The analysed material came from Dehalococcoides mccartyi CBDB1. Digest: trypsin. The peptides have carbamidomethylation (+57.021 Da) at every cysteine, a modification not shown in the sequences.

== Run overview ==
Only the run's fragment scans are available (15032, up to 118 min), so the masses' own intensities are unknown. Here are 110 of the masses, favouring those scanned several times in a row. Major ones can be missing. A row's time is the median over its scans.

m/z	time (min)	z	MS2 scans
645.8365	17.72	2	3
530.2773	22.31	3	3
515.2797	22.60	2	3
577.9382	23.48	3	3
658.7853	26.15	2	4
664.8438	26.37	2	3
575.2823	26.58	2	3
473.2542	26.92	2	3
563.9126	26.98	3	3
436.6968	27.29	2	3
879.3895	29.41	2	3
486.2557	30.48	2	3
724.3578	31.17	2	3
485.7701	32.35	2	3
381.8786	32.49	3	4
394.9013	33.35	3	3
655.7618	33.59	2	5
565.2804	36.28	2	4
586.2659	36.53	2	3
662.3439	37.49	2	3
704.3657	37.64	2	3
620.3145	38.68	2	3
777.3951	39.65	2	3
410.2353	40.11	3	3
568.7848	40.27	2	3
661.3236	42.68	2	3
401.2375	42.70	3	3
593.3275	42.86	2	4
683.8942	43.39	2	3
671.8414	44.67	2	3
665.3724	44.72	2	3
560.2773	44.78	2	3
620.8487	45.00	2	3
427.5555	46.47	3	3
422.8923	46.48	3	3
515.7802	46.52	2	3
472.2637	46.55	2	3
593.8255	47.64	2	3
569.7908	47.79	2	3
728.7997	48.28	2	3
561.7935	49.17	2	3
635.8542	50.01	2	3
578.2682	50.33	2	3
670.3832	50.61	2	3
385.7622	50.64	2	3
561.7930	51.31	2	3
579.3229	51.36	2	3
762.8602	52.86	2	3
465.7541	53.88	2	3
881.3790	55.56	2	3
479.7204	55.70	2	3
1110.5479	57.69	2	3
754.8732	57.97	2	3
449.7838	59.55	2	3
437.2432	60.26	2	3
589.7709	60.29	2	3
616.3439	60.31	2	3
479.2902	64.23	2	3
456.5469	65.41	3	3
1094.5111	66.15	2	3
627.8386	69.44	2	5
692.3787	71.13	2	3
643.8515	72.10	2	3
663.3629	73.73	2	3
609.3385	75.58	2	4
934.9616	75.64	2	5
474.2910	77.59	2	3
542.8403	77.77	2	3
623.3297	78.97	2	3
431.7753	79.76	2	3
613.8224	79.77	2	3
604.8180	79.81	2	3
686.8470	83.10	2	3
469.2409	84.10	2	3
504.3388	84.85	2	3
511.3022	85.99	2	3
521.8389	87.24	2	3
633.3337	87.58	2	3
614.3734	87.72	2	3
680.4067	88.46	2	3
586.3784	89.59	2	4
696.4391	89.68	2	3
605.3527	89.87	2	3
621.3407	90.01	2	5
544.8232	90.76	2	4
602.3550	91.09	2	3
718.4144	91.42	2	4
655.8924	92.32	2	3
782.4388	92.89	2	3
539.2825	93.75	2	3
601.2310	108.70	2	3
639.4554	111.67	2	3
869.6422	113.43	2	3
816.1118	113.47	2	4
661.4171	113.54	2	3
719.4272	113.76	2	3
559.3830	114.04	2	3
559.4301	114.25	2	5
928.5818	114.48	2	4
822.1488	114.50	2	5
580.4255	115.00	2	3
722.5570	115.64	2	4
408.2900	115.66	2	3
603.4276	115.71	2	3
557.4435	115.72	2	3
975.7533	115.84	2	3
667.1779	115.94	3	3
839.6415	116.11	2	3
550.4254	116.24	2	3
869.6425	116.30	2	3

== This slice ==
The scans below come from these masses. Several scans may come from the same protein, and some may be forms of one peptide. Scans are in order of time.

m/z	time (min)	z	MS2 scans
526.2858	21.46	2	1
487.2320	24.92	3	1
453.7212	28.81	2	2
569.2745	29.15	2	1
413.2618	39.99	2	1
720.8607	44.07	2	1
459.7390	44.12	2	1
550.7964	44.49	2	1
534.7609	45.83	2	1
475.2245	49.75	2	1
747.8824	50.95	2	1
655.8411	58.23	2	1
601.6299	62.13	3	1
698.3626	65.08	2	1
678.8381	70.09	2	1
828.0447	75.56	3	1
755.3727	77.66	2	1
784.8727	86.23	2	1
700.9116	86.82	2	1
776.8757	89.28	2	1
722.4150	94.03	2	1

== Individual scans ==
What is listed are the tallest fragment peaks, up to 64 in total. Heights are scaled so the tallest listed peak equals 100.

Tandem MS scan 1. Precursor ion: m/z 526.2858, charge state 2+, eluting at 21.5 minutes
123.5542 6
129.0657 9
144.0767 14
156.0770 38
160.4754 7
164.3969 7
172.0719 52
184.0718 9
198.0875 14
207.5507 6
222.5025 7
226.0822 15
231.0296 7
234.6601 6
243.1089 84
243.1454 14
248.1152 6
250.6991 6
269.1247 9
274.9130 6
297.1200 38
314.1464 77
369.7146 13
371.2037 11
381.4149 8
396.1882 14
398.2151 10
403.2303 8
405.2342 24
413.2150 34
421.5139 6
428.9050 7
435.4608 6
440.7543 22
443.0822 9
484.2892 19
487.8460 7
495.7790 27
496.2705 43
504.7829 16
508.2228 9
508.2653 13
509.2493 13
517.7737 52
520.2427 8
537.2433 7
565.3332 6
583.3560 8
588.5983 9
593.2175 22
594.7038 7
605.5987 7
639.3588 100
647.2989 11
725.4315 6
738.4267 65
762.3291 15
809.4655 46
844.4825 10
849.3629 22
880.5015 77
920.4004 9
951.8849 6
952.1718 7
Sequences that fit: {"[Carbamyl]-QAAVIQNKH": "90%"}
From: Triosephosphate isomerase (tpiA, Q3ZXC5)
Fragment assignments: 144.0767 [a1] | 156.0770 [y1] | 172.0719 [b1] | 226.0822 [b2-NH3] | 243.1089 [b2] | 243.1454 [internal NK] | 297.1200 [b3-NH3] | 314.1464 [b3] | 369.7146 [y6²⁺] | 371.2037 [internal QNK] | 396.1882 [b4-NH3] | 398.2151 [y3] | 405.2342 [y7²⁺] | 413.2150 [b4] | 440.7543 [y8²⁺] | 484.2892 [internal IQNK] | 508.2653 [y4-H2O] | 509.2493 [y4-NH3] | 517.7737 [prec-NH3²⁺] | 639.3588 [y5] | 738.4267 [y6] | 809.4655 [y7] | 880.5015 [y8]

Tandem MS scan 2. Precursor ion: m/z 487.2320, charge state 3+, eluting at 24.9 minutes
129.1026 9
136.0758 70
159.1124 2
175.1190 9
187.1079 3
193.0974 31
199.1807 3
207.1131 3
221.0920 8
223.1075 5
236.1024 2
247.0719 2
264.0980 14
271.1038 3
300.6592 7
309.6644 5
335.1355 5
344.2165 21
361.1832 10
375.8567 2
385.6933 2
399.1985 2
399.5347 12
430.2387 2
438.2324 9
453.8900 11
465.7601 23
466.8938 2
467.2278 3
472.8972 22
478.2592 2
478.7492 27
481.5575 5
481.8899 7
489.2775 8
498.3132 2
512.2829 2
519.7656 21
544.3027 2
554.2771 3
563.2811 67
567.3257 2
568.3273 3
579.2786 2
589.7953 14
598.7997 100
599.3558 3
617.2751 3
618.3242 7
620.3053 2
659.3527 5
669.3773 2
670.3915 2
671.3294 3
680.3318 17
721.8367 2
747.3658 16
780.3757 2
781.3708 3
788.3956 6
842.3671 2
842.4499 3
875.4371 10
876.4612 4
Sequences that fit: {"[Carbamyl]-GYASYKEEKGER": "80%"}
From: Uncharacterized protein (cbdbA332, A0A916KLU2), if the peptide is right
Fragment assignments: 136.0758 [immonium Y] | 175.1190 [y1] | 236.1024 [a2] | 264.0980 [b2] | 300.6592 [y5-H2O²⁺] | 309.6644 [y5²⁺] | 335.1355 [b3] | 361.1832 [y3] | 375.8567 [y9³⁺] | 399.5347 [y10³⁺] | 438.2324 [y7²⁺] | 453.8900 [y11³⁺] | 481.5575 [prec-NH3³⁺] | 481.8899 [prec-NH3³⁺+i] | 489.2775 [y4] | 519.7656 [y8²⁺] | 554.2771 [y9-H2O²⁺] | 563.2811 [y9²⁺] | 589.7953 [y10-H2O²⁺] | 598.7997 [y10²⁺] | 618.3242 [y5] | 671.3294 [y11-H2O²⁺] | 680.3318 [y11²⁺] | 747.3658 [y6] | 842.3671 [b7]

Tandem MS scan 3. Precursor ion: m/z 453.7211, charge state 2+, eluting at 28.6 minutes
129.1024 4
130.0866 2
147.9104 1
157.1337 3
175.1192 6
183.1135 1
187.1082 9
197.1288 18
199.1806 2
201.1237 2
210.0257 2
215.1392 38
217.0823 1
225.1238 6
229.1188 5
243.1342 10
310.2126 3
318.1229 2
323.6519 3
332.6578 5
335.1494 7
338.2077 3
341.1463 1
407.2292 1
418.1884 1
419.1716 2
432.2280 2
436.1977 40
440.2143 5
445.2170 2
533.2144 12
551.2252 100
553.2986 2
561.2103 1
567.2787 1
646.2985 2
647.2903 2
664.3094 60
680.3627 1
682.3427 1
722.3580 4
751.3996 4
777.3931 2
Sequences that fit: {"ELIDTCR": "99%"}
From: Phospho-2-dehydro-3-deoxyheptonate aldolase (aroF, A0A916NUH4)
Fragment assignments: 175.1192 [y1] | 201.1237 [internal ID-CO] | 215.1392 [a2] | 217.0823 [internal DT] | 225.1238 [b2-H2O] | 229.1188 [internal ID] | 243.1342 [b2] | 318.1229 [y2-NH3] | 323.6519 [y5-H2O²⁺] | 332.6578 [y5²⁺] | 335.1494 [y2] | 338.2077 [b3-H2O] | 418.1884 [y3-H2O] | 419.1716 [y3-NH3] | 436.1977 [y3] | 533.2144 [y4-H2O] | 551.2252 [y4] | 646.2985 [y5-H2O] | 664.3094 [y5] | 777.3931 [y6]

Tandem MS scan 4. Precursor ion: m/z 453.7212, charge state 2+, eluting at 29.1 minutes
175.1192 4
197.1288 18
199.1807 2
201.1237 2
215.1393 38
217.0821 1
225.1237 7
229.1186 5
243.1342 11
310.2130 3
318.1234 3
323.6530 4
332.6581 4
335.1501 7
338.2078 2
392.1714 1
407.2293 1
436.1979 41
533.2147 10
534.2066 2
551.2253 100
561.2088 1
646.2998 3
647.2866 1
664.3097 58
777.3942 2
Same precursor as scan 3. Recurring here: scan 3's b2, y1, y2, y3, y4, y5, y5²⁺ and y6.
Sequences that fit: {"ELIDTCR": "99%"}
From: Phospho-2-dehydro-3-deoxyheptonate aldolase (aroF, A0A916NUH4)
Fragment assignments: 175.1192 [y1] | 201.1237 [internal ID-CO] | 215.1393 [a2] | 217.0821 [internal DT] | 225.1237 [b2-H2O] | 229.1186 [internal ID] | 243.1342 [b2] | 318.1234 [y2-NH3] | 323.6530 [y5-H2O²⁺] | 332.6581 [y5²⁺] | 335.1501 [y2] | 338.2078 [b3-H2O] | 436.1979 [y3] | 533.2147 [y4-H2O] | 551.2253 [y4] | 646.2998 [y5-H2O] | 647.2866 [y5-NH3] | 664.3097 [y5] | 777.3942 [y6]

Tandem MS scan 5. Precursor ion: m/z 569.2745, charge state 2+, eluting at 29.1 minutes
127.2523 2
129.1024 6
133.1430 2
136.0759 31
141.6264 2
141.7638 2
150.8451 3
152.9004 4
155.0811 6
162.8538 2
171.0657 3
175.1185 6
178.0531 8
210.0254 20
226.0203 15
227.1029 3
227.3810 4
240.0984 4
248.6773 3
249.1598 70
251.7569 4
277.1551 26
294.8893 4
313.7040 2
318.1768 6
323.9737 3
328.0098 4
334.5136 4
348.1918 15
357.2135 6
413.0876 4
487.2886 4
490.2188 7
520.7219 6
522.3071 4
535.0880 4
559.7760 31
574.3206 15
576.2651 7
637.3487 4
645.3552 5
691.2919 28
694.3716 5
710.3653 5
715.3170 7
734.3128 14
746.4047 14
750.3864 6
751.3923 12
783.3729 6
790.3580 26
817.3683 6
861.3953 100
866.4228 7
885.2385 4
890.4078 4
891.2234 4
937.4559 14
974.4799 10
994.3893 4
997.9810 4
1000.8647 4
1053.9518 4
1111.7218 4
Sequences that fit: {"YLAVDEENGK": "99%"}
From: Uncharacterized protein (cbdbA332, A0A916KLU2)
Fragment assignments: 129.1024 [y1-H2O] | 136.0759 [immonium Y] | 249.1598 [a2] | 277.1551 [b2] | 318.1768 [y3] | 348.1918 [b3] | 576.2651 [y5] | 691.2919 [y6] | 790.3580 [y7] | 861.3953 [y8] | 974.4799 [y9]

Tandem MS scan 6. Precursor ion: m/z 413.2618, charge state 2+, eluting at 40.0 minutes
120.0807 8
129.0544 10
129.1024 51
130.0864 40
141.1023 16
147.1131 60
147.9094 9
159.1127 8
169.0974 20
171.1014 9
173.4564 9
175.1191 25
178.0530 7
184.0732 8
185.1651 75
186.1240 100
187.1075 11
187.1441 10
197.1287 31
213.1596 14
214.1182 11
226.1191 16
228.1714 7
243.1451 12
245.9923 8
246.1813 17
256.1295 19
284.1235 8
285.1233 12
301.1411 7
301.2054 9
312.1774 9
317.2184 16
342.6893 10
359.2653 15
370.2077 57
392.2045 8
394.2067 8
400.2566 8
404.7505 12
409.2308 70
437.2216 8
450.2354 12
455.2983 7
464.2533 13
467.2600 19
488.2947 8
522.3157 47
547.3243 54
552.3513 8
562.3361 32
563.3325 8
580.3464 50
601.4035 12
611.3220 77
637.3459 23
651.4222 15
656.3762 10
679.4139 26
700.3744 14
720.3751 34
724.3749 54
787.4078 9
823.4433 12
Sequences that fit: {"[Gln->pyro-Glu]-QINKLVK": "50%"}
From: Phospho-2-dehydro-3-deoxyheptonate aldolase (aroF, A0A916NUH4), if the peptide is right
Fragment assignments: 129.1024 [y1-H2O] | 130.0864 [y1-NH3] | 147.1131 [y1] | 197.1287 [a2] | 228.1714 [y2-H2O] | 246.1813 [y2] | 301.2054 [y5²⁺] | 359.2653 [y3] | 404.7505 [prec-NH3²⁺] | 450.2354 [b4-NH3] | 455.2983 [internal NKLV] | 467.2600 [b4] | 552.3513 [a5] | 562.3361 [b5-H2O] | 580.3464 [b5] | 601.4035 [y5] | 651.4222 [a6] | 679.4139 [b6]

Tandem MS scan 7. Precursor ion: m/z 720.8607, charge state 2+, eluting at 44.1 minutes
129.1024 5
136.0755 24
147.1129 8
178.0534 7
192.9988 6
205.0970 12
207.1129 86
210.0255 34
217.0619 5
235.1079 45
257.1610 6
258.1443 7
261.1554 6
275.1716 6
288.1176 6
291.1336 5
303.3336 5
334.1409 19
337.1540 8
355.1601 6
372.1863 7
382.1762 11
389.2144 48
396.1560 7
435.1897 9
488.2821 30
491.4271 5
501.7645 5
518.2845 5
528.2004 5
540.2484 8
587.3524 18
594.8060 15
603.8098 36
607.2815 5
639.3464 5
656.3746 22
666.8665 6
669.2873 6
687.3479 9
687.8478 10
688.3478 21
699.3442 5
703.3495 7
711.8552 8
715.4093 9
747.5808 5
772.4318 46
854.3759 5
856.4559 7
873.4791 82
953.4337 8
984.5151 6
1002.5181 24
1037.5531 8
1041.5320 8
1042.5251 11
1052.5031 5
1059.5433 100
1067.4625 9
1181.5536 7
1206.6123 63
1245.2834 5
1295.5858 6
Sequences that fit: {"AYFGETGQVVNQK": "99%"}
From: Triosephosphate isomerase (tpiA, Q3ZXC5)
Fragment assignments: 129.1024 [y1-H2O] | 136.0755 [immonium Y] | 147.1129 [y1] | 205.0970 [internal FG] | 207.1129 [a2] | 235.1079 [b2] | 257.1610 [y2-H2O] | 258.1443 [y2-NH3] | 275.1716 [y2] | 288.1176 [internal GET] | 334.1409 [internal FGE] | 372.1863 [y3-NH3] | 382.1762 [b3] | 389.2144 [y3] | 435.1897 [internal FGET] | 488.2821 [y4] | 501.7645 [y9²⁺] | 587.3524 [y5] | 594.8060 [y11-H2O²⁺] | 603.8098 [y11²⁺] | 669.2873 [b6] | 711.8552 [prec-H2O²⁺] | 715.4093 [y6] | 772.4318 [y7] | 854.3759 [b8] | 856.4559 [y8-NH3] | 873.4791 [y8] | 953.4337 [b9] | 984.5151 [y9-H2O] | 1002.5181 [y9] | 1041.5320 [y10-H2O] | 1042.5251 [y10-NH3] | 1052.5031 [b10] | 1059.5433 [y10] | 1206.6123 [y11]

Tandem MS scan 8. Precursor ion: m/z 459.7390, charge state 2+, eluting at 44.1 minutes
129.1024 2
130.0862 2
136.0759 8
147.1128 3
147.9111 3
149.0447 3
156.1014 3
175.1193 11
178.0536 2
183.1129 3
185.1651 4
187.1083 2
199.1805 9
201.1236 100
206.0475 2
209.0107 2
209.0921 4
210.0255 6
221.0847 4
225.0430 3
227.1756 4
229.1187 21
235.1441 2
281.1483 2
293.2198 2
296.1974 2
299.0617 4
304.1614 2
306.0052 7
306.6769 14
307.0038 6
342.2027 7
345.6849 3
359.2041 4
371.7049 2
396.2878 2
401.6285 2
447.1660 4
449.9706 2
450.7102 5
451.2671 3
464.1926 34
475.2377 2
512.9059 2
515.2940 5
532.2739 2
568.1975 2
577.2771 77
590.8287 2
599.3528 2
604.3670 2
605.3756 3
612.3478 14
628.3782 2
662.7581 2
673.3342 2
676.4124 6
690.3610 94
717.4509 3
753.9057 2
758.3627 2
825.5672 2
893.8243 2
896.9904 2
Sequences that fit: {"DIILCER": "98%"}
From: Phospho-2-dehydro-3-deoxyheptonate aldolase (aroF, A0A916NUH4)
Fragment assignments: 175.1193 [y1] | 199.1805 [internal II-CO] | 201.1236 [a2] | 227.1756 [internal II] | 229.1187 [b2] | 304.1614 [y2] | 342.2027 [b3] | 345.6849 [y5²⁺] | 447.1660 [y3-NH3] | 464.1926 [y3] | 577.2771 [y4] | 673.3342 [y5-NH3] | 690.3610 [y5]

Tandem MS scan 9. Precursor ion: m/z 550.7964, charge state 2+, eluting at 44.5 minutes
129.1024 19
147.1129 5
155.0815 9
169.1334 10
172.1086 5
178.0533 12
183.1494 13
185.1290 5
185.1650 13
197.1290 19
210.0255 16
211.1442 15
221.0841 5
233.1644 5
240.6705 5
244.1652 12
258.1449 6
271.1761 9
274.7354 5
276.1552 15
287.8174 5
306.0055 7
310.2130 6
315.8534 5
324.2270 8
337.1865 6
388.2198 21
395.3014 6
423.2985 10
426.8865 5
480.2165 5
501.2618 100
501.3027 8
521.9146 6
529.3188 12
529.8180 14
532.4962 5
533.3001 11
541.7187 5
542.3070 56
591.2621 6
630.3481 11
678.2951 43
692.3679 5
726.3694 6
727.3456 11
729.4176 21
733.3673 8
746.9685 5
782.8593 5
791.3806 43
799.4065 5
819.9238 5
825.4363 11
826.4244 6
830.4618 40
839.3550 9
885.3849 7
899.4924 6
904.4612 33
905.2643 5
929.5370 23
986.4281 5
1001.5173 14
Sequences that fit: {"VPLLSAEDEK": "99%"}
From: RNA polymerase sigma factor SigA (rpoD, A0A916KLZ1)
Fragment assignments: 129.1024 [y1-H2O] | 147.1129 [y1] | 169.1334 [a2] | 197.1290 [b2] | 258.1449 [y2-H2O] | 276.1552 [y2] | 310.2130 [b3] | 324.2270 [internal PLL] | 395.3014 [a4] | 423.2985 [b4] | 501.2618 [y9²⁺] | 591.2621 [y5] | 678.2951 [y6] | 791.3806 [y7] | 825.4363 [b8] | 904.4612 [y8] | 1001.5173 [y9]

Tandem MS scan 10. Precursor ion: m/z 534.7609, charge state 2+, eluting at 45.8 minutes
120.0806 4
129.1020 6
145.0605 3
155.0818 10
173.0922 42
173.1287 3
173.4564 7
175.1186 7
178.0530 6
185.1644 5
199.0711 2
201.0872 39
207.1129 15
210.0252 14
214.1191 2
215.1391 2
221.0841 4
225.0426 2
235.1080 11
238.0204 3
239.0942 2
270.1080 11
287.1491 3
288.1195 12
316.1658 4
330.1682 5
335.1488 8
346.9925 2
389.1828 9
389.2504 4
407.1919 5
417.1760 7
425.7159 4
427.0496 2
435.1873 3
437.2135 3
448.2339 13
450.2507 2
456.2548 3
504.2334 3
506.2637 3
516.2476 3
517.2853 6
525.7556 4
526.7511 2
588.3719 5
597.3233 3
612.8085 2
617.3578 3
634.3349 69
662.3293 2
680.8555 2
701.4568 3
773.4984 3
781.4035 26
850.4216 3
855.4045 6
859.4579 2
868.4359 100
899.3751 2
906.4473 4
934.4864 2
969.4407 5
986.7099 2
Sequences that fit: {"AESFVSICR": "99%"}
From: Triosephosphate isomerase (tpiA, Q3ZXC5)
Fragment assignments: 120.0806 [immonium F] | 173.0922 [a2] | 175.1186 [y1] | 201.0872 [b2] | 207.1129 [internal SF-CO] | 235.1080 [internal SF] | 270.1080 [b3-H2O] | 288.1195 [b3] | 335.1488 [y2] | 407.1919 [a4] | 417.1760 [b4-H2O] | 425.7159 [y7-H2O²⁺] | 435.1873 [b4] | 448.2339 [y3] | 516.2476 [b5-H2O] | 525.7556 [prec-H2O²⁺] | 634.3349 [y5] | 781.4035 [y6] | 850.4216 [y7-H2O] | 868.4359 [y7]

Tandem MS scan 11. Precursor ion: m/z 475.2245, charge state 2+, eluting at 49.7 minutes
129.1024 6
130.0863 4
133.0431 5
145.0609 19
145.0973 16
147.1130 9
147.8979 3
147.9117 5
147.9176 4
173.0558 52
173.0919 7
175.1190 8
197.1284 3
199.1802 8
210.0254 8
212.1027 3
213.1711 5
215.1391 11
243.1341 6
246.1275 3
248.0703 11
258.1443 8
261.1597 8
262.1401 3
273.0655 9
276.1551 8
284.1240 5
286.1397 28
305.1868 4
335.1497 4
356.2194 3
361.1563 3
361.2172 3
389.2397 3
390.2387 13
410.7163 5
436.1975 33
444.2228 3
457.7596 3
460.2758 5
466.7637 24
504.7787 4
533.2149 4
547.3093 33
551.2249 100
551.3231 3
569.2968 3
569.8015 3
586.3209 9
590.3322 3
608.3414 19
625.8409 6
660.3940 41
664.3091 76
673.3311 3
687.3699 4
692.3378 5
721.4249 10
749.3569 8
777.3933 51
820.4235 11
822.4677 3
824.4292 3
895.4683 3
Compared with scan 4, this peptide measures about 43.01 Da heavier. The peaks in common include scan 4's y1, y2, y3, y4, y5 and y6. Moved by the same mass: that scan's b2 to 286.1397.
Sequences that fit: {"[Carbamyl]-ELIDTCR": "90%"}
From: Phospho-2-dehydro-3-deoxyheptonate aldolase (aroF, A0A916NUH4)
Fragment assignments: 133.0431 [immonium C(cam)] | 145.0609 [a1] | 173.0558 [b1] | 175.1190 [y1] | 258.1443 [a2] | 286.1397 [b2] | 335.1497 [y2] | 436.1975 [y3] | 533.2149 [y4-H2O] | 551.2249 [y4] | 664.3091 [y5] | 777.3933 [y6]

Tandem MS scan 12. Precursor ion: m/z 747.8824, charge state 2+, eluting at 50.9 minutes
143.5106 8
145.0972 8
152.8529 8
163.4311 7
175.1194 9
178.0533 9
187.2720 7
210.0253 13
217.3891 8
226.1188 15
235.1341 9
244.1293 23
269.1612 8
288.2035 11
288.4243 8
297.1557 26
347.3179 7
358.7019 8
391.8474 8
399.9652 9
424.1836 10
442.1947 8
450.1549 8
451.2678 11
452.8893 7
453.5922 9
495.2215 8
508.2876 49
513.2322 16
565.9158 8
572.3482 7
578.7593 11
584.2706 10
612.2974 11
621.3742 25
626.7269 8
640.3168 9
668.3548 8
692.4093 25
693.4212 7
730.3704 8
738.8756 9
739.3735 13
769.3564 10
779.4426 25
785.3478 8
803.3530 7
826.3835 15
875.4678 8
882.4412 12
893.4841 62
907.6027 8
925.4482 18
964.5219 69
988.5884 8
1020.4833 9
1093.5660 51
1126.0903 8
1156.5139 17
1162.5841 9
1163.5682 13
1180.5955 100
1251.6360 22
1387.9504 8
Sequences that fit: {"AATASEANSAIGYIR": "99%"}
From: Triosephosphate isomerase (tpiA, Q3ZXC5)
Fragment assignments: 175.1194 [y1] | 226.1188 [b3-H2O] | 244.1293 [b3] | 288.2035 [y2] | 297.1557 [b4-H2O] | 451.2678 [y3] | 508.2876 [y4] | 513.2322 [b6-H2O] | 584.2706 [b7-H2O] | 621.3742 [y5] | 692.4093 [y6] | 738.8756 [prec-H2O²⁺] | 739.3735 [prec-NH3²⁺] | 779.4426 [y7] | 785.3478 [b9-H2O] | 803.3530 [b9] | 875.4678 [y8-H2O] | 893.4841 [y8] | 964.5219 [y9] | 1093.5660 [y10] | 1162.5841 [y11-H2O] | 1163.5682 [y11-NH3] | 1180.5955 [y11] | 1251.6360 [y12]

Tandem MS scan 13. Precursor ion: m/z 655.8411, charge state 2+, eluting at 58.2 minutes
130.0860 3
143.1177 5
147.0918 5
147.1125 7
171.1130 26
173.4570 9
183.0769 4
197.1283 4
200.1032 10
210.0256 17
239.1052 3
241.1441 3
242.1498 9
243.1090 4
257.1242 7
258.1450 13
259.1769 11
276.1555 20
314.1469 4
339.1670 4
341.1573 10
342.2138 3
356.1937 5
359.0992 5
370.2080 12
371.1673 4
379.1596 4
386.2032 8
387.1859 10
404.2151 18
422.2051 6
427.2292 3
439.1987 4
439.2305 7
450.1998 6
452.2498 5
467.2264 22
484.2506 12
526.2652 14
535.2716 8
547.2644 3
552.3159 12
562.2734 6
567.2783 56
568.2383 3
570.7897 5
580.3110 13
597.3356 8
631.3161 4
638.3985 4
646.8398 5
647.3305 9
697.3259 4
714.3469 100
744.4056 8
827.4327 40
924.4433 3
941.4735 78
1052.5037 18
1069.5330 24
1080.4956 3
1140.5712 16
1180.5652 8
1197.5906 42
Sequences that fit: {"LGAQNLFYQEK": "99%"}
From: Triosephosphate isomerase (tpiA, Q3ZXC5)
Fragment assignments: 130.0860 [y1-NH3] | 143.1177 [a2] | 147.1125 [y1] | 171.1130 [b2] | 200.1032 [internal AQ] | 242.1498 [b3] | 243.1090 [internal QN] | 257.1242 [internal GAQ] | 258.1450 [y2-H2O] | 276.1555 [y2] | 314.1469 [internal AQN] | 342.2138 [a4] | 356.1937 [internal QNL] | 370.2080 [b4] | 371.1673 [internal GAQN] | 386.2032 [y3-H2O] | 387.1859 [y3-NH3] | 404.2151 [y3] | 427.2292 [internal AQNL] | 439.1987 [internal FYQ] | 467.2264 [b5-NH3] | 484.2506 [b5] | 526.2652 [y8-H2O²⁺] | 535.2716 [y8²⁺] | 562.2734 [y9-NH3²⁺] | 567.2783 [y4] | 568.2383 [internal FYQE] | 570.7897 [y9²⁺] | 580.3110 [b6-NH3] | 597.3356 [b6] | 646.8398 [prec-H2O²⁺] | 647.3305 [prec-NH3²⁺] | 697.3259 [y5-NH3] | 714.3469 [y5] | 744.4056 [b7] | 827.4327 [y6] | 924.4433 [y7-NH3] | 941.4735 [y7] | 1052.5037 [y8-NH3] | 1069.5330 [y8] | 1140.5712 [y9] | 1180.5652 [y10-NH3] | 1197.5906 [y10]

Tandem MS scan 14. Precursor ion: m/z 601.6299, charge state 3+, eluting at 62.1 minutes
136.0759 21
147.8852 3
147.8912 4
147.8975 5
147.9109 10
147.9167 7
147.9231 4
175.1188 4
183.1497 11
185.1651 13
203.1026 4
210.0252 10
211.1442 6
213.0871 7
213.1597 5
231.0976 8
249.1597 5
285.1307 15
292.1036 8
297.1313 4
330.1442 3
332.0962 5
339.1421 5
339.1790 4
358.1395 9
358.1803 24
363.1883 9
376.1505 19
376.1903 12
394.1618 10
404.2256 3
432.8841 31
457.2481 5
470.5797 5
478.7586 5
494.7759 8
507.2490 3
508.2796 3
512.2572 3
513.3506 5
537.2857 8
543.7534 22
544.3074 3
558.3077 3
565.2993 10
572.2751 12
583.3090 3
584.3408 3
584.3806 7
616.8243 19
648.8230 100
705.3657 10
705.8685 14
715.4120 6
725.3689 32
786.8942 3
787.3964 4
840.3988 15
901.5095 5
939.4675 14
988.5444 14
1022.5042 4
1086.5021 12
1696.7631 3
Sequences that fit: {"ETYLPIM[Oxidation]VDPSHATGR": "99%"}
From: Phospho-2-dehydro-3-deoxyheptonate aldolase (aroF, A0A916NUH4)
Fragment assignments: 136.0759 [immonium Y] | 175.1188 [y1] | 183.1497 [internal LP-CO] | 203.1026 [a2] | 211.1442 [internal LP] | 213.0871 [b2-H2O] | 231.0976 [b2] | 358.1803 [internal PIM[Oxidation]] | 363.1883 [y7²⁺] | 376.1505 [b3-H2O] | 394.1618 [b3] | 404.2256 [y4] | 457.2481 [internal PIM[Oxidation]V] | 470.5797 [y13³⁺] | 507.2490 [b4] | 543.7534 [y10²⁺] | 572.2751 [internal PIM[Oxidation]VD] | 616.8243 [y12-CH4SO²⁺] | 648.8230 [y12²⁺] | 705.3657 [y13²⁺] | 705.8685 [y13²⁺+i] | 725.3689 [y7] | 786.8942 [y14²⁺] | 787.3964 [y14²⁺+i] | 840.3988 [y8] | 939.4675 [y9] | 1022.5042 [y10-CH4SO] | 1086.5021 [y10]

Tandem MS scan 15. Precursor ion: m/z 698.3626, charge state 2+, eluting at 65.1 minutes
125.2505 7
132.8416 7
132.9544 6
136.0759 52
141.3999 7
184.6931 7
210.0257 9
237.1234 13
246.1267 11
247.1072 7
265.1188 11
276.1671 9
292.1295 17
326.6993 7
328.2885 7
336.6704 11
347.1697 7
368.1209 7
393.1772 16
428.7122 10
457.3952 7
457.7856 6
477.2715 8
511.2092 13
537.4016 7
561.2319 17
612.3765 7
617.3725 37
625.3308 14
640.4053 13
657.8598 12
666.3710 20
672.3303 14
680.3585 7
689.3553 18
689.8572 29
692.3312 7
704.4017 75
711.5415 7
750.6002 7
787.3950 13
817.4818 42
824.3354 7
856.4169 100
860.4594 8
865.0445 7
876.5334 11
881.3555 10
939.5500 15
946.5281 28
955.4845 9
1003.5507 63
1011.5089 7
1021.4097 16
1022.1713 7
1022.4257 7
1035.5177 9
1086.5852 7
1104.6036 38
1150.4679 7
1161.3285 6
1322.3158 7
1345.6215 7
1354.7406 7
Sequences that fit: {"GAYTGEISPLM[Oxidation]LK": "99%"}
From: Triosephosphate isomerase (tpiA, Q3ZXC5)
Fragment assignments: 136.0759 [immonium Y] | 237.1234 [internal YT-CO] | 247.1072 [internal YT-H2O] | 265.1188 [internal YT] | 292.1295 [b3] | 393.1772 [b4] | 561.2319 [b6-H2O] | 617.3725 [y5] | 625.3308 [y11-H2O²⁺] | 640.4053 [y6-CH4SO] | 689.3553 [prec-H2O²⁺] | 689.8572 [prec-NH3²⁺] | 692.3312 [b7] | 704.4017 [y6] | 817.4818 [y7] | 939.5500 [y9-CH4SO] | 946.5281 [y8] | 1003.5507 [y9] | 1086.5852 [y10-H2O] | 1104.6036 [y10]
Looks chimeric with: IM[Oxidation]M[Oxidation]ETWGASVVPSPSPDTR (3+, m/z 698.33): 276.1671 [y2] | 672.3303 [y6] | 824.3354 [b6] | 856.4169 [y8] | 881.3555 [b7] | 955.4845 [y9]

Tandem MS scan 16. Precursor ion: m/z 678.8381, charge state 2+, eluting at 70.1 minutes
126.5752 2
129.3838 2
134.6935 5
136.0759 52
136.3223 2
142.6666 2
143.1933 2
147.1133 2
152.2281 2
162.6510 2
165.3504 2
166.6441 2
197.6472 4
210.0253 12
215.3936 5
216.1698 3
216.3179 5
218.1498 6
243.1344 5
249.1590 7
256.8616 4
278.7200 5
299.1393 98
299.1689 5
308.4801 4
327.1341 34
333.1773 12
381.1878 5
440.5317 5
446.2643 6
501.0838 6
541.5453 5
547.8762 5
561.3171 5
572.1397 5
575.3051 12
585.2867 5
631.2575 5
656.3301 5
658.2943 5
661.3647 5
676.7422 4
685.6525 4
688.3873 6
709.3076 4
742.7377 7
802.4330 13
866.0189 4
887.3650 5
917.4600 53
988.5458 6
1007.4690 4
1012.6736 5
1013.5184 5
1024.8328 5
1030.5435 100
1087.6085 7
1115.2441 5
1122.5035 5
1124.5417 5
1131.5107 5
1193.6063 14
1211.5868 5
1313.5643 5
Sequences that fit: {"YYLDNLEIDAK": "99%"}
From: RNA polymerase sigma factor SigA (rpoD, A0A916KLZ1)
Fragment assignments: 136.0759 [immonium Y] | 147.1133 [y1] | 218.1498 [y2] | 243.1344 [internal LE] | 299.1393 [a2] | 327.1341 [b2] | 333.1773 [y3] | 446.2643 [y4] | 575.3051 [y5] | 688.3873 [y6] | 802.4330 [y7] | 917.4600 [y8] | 1007.4690 [b8-NH3] | 1013.5184 [y9-NH3] | 1030.5435 [y9] | 1122.5035 [b9-NH3] | 1193.6063 [y10]

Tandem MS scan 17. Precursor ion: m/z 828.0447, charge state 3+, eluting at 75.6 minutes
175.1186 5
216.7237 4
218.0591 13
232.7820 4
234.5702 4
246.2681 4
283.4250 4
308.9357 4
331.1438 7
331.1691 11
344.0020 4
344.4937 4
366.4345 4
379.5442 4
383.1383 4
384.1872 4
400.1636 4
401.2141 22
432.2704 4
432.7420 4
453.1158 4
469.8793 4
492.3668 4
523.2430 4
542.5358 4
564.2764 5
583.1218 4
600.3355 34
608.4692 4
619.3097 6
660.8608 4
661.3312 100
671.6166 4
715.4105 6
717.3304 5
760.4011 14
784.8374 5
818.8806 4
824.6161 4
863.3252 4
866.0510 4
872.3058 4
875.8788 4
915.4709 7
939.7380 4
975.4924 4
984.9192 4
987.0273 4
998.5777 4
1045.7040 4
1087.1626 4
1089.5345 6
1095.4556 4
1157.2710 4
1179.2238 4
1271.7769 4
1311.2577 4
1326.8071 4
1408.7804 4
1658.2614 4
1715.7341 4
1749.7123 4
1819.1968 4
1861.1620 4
Sequences that fit: {"GCISLGEVVCTGCNNTVPYPER": "99%"}
From: Uncharacterized protein (cbdbA332, A0A916KLU2)
Fragment assignments: 175.1186 [y1] | 218.0591 [b2] | 331.1438 [b3] | 331.1691 [y5²⁺] | 384.1872 [y3-NH3] | 400.1636 [b4-H2O] | 401.2141 [y3] | 564.2764 [y4] | 661.3312 [y5] | 717.3304 [b7] | 760.4011 [y6] | 915.4709 [b9] | 975.4924 [y8] | 1089.5345 [y9]

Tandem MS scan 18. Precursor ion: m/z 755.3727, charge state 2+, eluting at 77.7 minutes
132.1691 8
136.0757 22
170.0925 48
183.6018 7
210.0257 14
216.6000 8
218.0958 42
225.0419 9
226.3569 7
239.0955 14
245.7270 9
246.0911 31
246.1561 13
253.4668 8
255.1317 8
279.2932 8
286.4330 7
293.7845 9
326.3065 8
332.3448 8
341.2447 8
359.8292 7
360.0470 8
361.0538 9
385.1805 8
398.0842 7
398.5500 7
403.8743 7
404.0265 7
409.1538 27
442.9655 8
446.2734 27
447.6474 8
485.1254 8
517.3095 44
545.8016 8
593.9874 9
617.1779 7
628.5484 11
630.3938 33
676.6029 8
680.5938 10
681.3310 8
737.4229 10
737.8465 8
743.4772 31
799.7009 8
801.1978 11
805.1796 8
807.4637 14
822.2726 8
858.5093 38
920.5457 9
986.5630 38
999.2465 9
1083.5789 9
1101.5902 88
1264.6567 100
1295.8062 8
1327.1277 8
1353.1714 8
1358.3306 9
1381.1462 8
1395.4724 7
Sequences that fit: {"NMYDQDLLATVAR": "99%"}
From: Phospho-2-dehydro-3-deoxyheptonate aldolase (aroF, A0A916NUH4)
Fragment assignments: 136.0757 [immonium Y] | 218.0958 [a2] | 246.0911 [b2] | 246.1561 [y2] | 409.1538 [b3] | 446.2734 [y4] | 517.3095 [y5] | 630.3938 [y6] | 743.4772 [y7] | 858.5093 [y8] | 986.5630 [y9] | 1083.5789 [y10-H2O] | 1101.5902 [y10] | 1264.6567 [y11]

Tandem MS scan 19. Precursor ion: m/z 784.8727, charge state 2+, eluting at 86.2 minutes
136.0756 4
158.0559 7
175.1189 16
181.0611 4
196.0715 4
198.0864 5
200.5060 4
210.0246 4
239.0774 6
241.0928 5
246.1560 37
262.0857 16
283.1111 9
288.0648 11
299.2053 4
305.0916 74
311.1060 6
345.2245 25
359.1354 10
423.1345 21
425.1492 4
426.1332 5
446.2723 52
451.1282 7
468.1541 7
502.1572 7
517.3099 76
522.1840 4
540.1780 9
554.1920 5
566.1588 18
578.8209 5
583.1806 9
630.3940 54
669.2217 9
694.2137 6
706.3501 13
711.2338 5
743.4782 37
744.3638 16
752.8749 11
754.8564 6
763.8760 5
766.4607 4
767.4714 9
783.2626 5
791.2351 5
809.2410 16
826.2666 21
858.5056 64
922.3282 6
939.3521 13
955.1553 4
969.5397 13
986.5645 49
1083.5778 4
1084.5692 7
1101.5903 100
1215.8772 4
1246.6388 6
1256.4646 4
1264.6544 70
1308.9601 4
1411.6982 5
Compared with scan 18, the neutral mass is about 59.00 Da heavier. The peaks in common include that scan's y4, y5, y6, y7, y8, y9, y10 and y11. Shifted by that mass: that scan's b2 to 305.0916, b3 to 468.1541.
Sequences that fit: {"[Carbamyl]-NM[Oxidation]YDQDLLATVAR": "65%"}
From: Phospho-2-dehydro-3-deoxyheptonate aldolase (aroF, A0A916NUH4), if the peptide is right
Fragment assignments: 136.0756 [immonium Y] | 158.0559 [b1] | 175.1189 [y1] | 241.0928 [b2-CH4SO] | 246.1560 [y2] | 283.1111 [internal M[Oxidation]Y-CO] | 288.0648 [b2-NH3] | 305.0916 [b2] | 311.1060 [internal M[Oxidation]Y] | 345.2245 [y3] | 426.1332 [internal M[Oxidation]YD] | 446.2723 [y4] | 451.1282 [b3-NH3] | 468.1541 [b3] | 517.3099 [y5] | 522.1840 [internal YDQD] | 554.1920 [internal M[Oxidation]YDQ] | 566.1588 [b4-NH3] | 583.1806 [b4] | 630.3940 [y6] | 694.2137 [b5-NH3] | 706.3501 [y12²⁺] | 711.2338 [b5] | 743.4782 [y7] | 752.8749 [prec-CH4SO²⁺] | 809.2410 [b6-NH3] | 826.2666 [b6] | 858.5056 [y8] | 922.3282 [b7-NH3] | 939.3521 [b7] | 969.5397 [y9-NH3] | 986.5645 [y9] | 1083.5778 [y10-H2O] | 1084.5692 [y10-NH3] | 1101.5903 [y10] | 1246.6388 [y11-H2O] | 1264.6544 [y11] | 1411.6982 [y12]

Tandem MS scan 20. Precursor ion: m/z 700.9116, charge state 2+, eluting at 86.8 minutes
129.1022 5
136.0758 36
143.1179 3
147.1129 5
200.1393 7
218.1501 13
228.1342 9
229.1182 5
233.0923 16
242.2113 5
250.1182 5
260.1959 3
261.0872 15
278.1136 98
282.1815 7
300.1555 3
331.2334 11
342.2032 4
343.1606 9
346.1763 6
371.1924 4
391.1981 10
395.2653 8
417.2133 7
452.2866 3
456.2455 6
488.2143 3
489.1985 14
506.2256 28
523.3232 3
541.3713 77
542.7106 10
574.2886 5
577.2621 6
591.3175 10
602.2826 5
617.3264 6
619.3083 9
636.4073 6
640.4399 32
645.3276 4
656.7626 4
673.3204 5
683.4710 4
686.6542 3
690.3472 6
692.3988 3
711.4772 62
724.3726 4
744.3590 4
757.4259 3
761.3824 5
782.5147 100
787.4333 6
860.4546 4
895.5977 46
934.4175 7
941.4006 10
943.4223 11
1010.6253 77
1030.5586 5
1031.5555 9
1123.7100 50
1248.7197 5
Sequences that fit: {"YNLDLAAVPIALK": "98%"}
From: Phospho-2-dehydro-3-deoxyheptonate aldolase (aroF, A0A916NUH4)
Fragment assignments: 129.1022 [y1-H2O] | 136.0758 [immonium Y] | 147.1129 [y1] | 200.1393 [internal NL-CO] | 228.1342 [internal NL] | 229.1182 [internal LD] | 250.1182 [a2] | 260.1959 [y2] | 261.0872 [b2-NH3] | 278.1136 [b2] | 282.1815 [internal PIA] | 300.1555 [internal DLA] | 331.2334 [y3] | 342.2032 [internal LDL] | 343.1606 [internal NLD] | 371.1924 [internal DLAA] | 391.1981 [b3] | 395.2653 [internal PIAL] | 456.2455 [internal NLDL] | 488.2143 [b4-H2O] | 489.1985 [b4-NH3] | 506.2256 [b4] | 541.3713 [y5] | 591.3175 [a5] | 602.2826 [b5-NH3] | 619.3083 [b5] | 640.4399 [y6] | 673.3204 [b6-NH3] | 690.3472 [b6] | 692.3988 [prec-NH3²⁺] | 711.4772 [y7] | 744.3590 [b7-NH3] | 761.3824 [b7] | 782.5147 [y8] | 860.4546 [b8] | 895.5977 [y9] | 1010.6253 [y10] | 1123.7100 [y11]

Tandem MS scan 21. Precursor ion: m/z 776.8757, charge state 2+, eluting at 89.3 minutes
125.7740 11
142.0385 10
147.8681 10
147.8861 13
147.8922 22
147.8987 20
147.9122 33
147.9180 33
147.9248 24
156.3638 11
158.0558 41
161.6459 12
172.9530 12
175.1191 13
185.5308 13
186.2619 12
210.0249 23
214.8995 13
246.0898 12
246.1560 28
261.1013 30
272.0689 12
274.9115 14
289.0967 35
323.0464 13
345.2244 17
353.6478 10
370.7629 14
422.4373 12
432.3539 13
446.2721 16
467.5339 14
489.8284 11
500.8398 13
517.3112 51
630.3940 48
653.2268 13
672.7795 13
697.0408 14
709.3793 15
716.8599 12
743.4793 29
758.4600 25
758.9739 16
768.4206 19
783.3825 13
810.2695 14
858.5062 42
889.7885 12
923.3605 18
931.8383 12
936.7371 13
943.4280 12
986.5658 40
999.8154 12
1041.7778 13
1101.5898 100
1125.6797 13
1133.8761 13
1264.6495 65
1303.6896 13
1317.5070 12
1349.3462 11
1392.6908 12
Relative to scan 18, this peptide measures about 43.01 Da heavier. The peaks in common include scan 18's y4, y5, y6, y7, y8, y9, y10 and y11. Moved by the same mass: that scan's b2 to 289.0967.
Sequences that fit: {"[Carbamyl]-NMYDQDLLATVAR": "90%"}
From: Phospho-2-dehydro-3-deoxyheptonate aldolase (aroF, A0A916NUH4)
Fragment assignments: 158.0558 [b1] | 175.1191 [y1] | 246.1560 [y2] | 261.1013 [a2] | 272.0689 [b2-NH3] | 289.0967 [b2] | 345.2244 [y3] | 446.2721 [y4] | 517.3112 [y5] | 630.3940 [y6] | 743.4793 [y7] | 810.2695 [b6] | 858.5062 [y8] | 923.3605 [b7] | 986.5658 [y9] | 1101.5898 [y10] | 1264.6495 [y11]

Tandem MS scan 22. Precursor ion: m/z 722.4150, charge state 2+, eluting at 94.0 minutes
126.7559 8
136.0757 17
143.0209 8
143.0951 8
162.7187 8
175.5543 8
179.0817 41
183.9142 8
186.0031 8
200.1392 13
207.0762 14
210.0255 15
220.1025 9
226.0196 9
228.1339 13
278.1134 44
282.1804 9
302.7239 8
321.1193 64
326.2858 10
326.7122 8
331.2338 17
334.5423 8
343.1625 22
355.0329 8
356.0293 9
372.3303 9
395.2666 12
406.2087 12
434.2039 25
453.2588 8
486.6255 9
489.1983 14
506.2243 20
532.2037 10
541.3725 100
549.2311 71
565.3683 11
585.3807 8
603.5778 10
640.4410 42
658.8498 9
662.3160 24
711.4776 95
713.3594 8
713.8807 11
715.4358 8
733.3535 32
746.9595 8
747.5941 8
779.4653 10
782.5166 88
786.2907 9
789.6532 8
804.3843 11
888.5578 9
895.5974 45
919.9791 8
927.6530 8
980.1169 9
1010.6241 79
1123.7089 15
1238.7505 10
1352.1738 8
Compared with scan 20, the neutral mass is about 43.01 Da heavier. Recurring here: scan 20's y3, y5, y6, y7, y8, y9, y10 and y11. Shifted by that mass: that scan's b2 to 321.1193, b3 to 434.2039, b4 to 549.2311, b5 to 662.3160, b6 to 733.3535.
Sequences that fit: {"[Carbamyl]-YNLDLAAVPIALK": "90%"}
From: Phospho-2-dehydro-3-deoxyheptonate aldolase (aroF, A0A916NUH4)
Fragment assignments: 136.0757 [immonium Y] | 179.0817 [a1] | 200.1392 [internal NL-CO] | 207.0762 [b1] | 228.1339 [internal NL] | 282.1804 [internal PIA] | 321.1193 [b2] | 331.2338 [y3] | 343.1625 [internal NLD] | 395.2666 [internal PIAL] | 406.2087 [a3] | 434.2039 [b3] | 532.2037 [b4-NH3] | 541.3725 [y5] | 549.2311 [b4] | 640.4410 [y6] | 662.3160 [b5] | 711.4776 [y7] | 733.3535 [b6] | 782.5166 [y8] | 804.3843 [b7] | 895.5974 [y9] | 1010.6241 [y10] | 1123.7089 [y11]

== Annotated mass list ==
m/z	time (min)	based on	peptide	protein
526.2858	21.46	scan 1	[Carbamyl]-QAAVIQNKH	tpiA
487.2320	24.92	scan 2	[Carbamyl]-GYASYKEEKGER (uncertain)	cbdbA332, if the peptide is right
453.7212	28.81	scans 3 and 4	ELIDTCR	aroF
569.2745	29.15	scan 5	YLAVDEENGK	cbdbA332
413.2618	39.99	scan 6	[Gln->pyro-Glu]-QINKLVK (only a guess)	aroF, if the peptide is right
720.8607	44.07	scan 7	AYFGETGQVVNQK	tpiA
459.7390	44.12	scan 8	DIILCER	aroF
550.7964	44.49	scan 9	VPLLSAEDEK	rpoD
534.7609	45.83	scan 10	AESFVSICR	tpiA
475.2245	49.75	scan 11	[Carbamyl]-ELIDTCR	aroF
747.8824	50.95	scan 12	AATASEANSAIGYIR	tpiA
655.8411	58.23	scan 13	LGAQNLFYQEK	tpiA
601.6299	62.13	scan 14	ETYLPIM[Oxidation]VDPSHATGR	aroF
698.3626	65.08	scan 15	GAYTGEISPLM[Oxidation]LK	tpiA
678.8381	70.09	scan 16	YYLDNLEIDAK	rpoD
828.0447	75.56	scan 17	GCISLGEVVCTGCNNTVPYPER	cbdbA332
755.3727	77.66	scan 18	NMYDQDLLATVAR	aroF
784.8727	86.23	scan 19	[Carbamyl]-NM[Oxidation]YDQDLLATVAR (uncertain)	aroF, if the peptide is right
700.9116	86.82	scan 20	YNLDLAAVPIALK	aroF
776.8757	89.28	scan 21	[Carbamyl]-NMYDQDLLATVAR	aroF
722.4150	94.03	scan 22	[Carbamyl]-YNLDLAAVPIALK	aroF

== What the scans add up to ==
- Scans 1, 7, 10, 12, 13 and 15: 6 peptides of Triosephosphate isomerase (tpiA, Q3ZXC5). These scans cover residues 61-84, 99-111, 173-187 and 236-253 of its 253 residues.
- Scans 3, 4, 8, 11, 14, 18, 20, 21 and 22: 5 peptides of Phospho-2-dehydro-3-deoxyheptonate aldolase (aroF, A0A916NUH4). These scans cover residues 199-211, 243-249, 263-291 and 336-342 of its 351 residues. Scans 6 and 19 may belong here too.
- Scans 5 and 17: 2 peptides of Uncharacterized protein (cbdbA332, A0A916KLU2). These scans cover residues 4-35 of its 71 residues. Scan 2 may belong here too.
- Scans 9 and 16: 2 peptides of RNA polymerase sigma factor SigA (rpoD, A0A916KLZ1). These scans cover residues 111-120 and 271-281 of its 520 residues.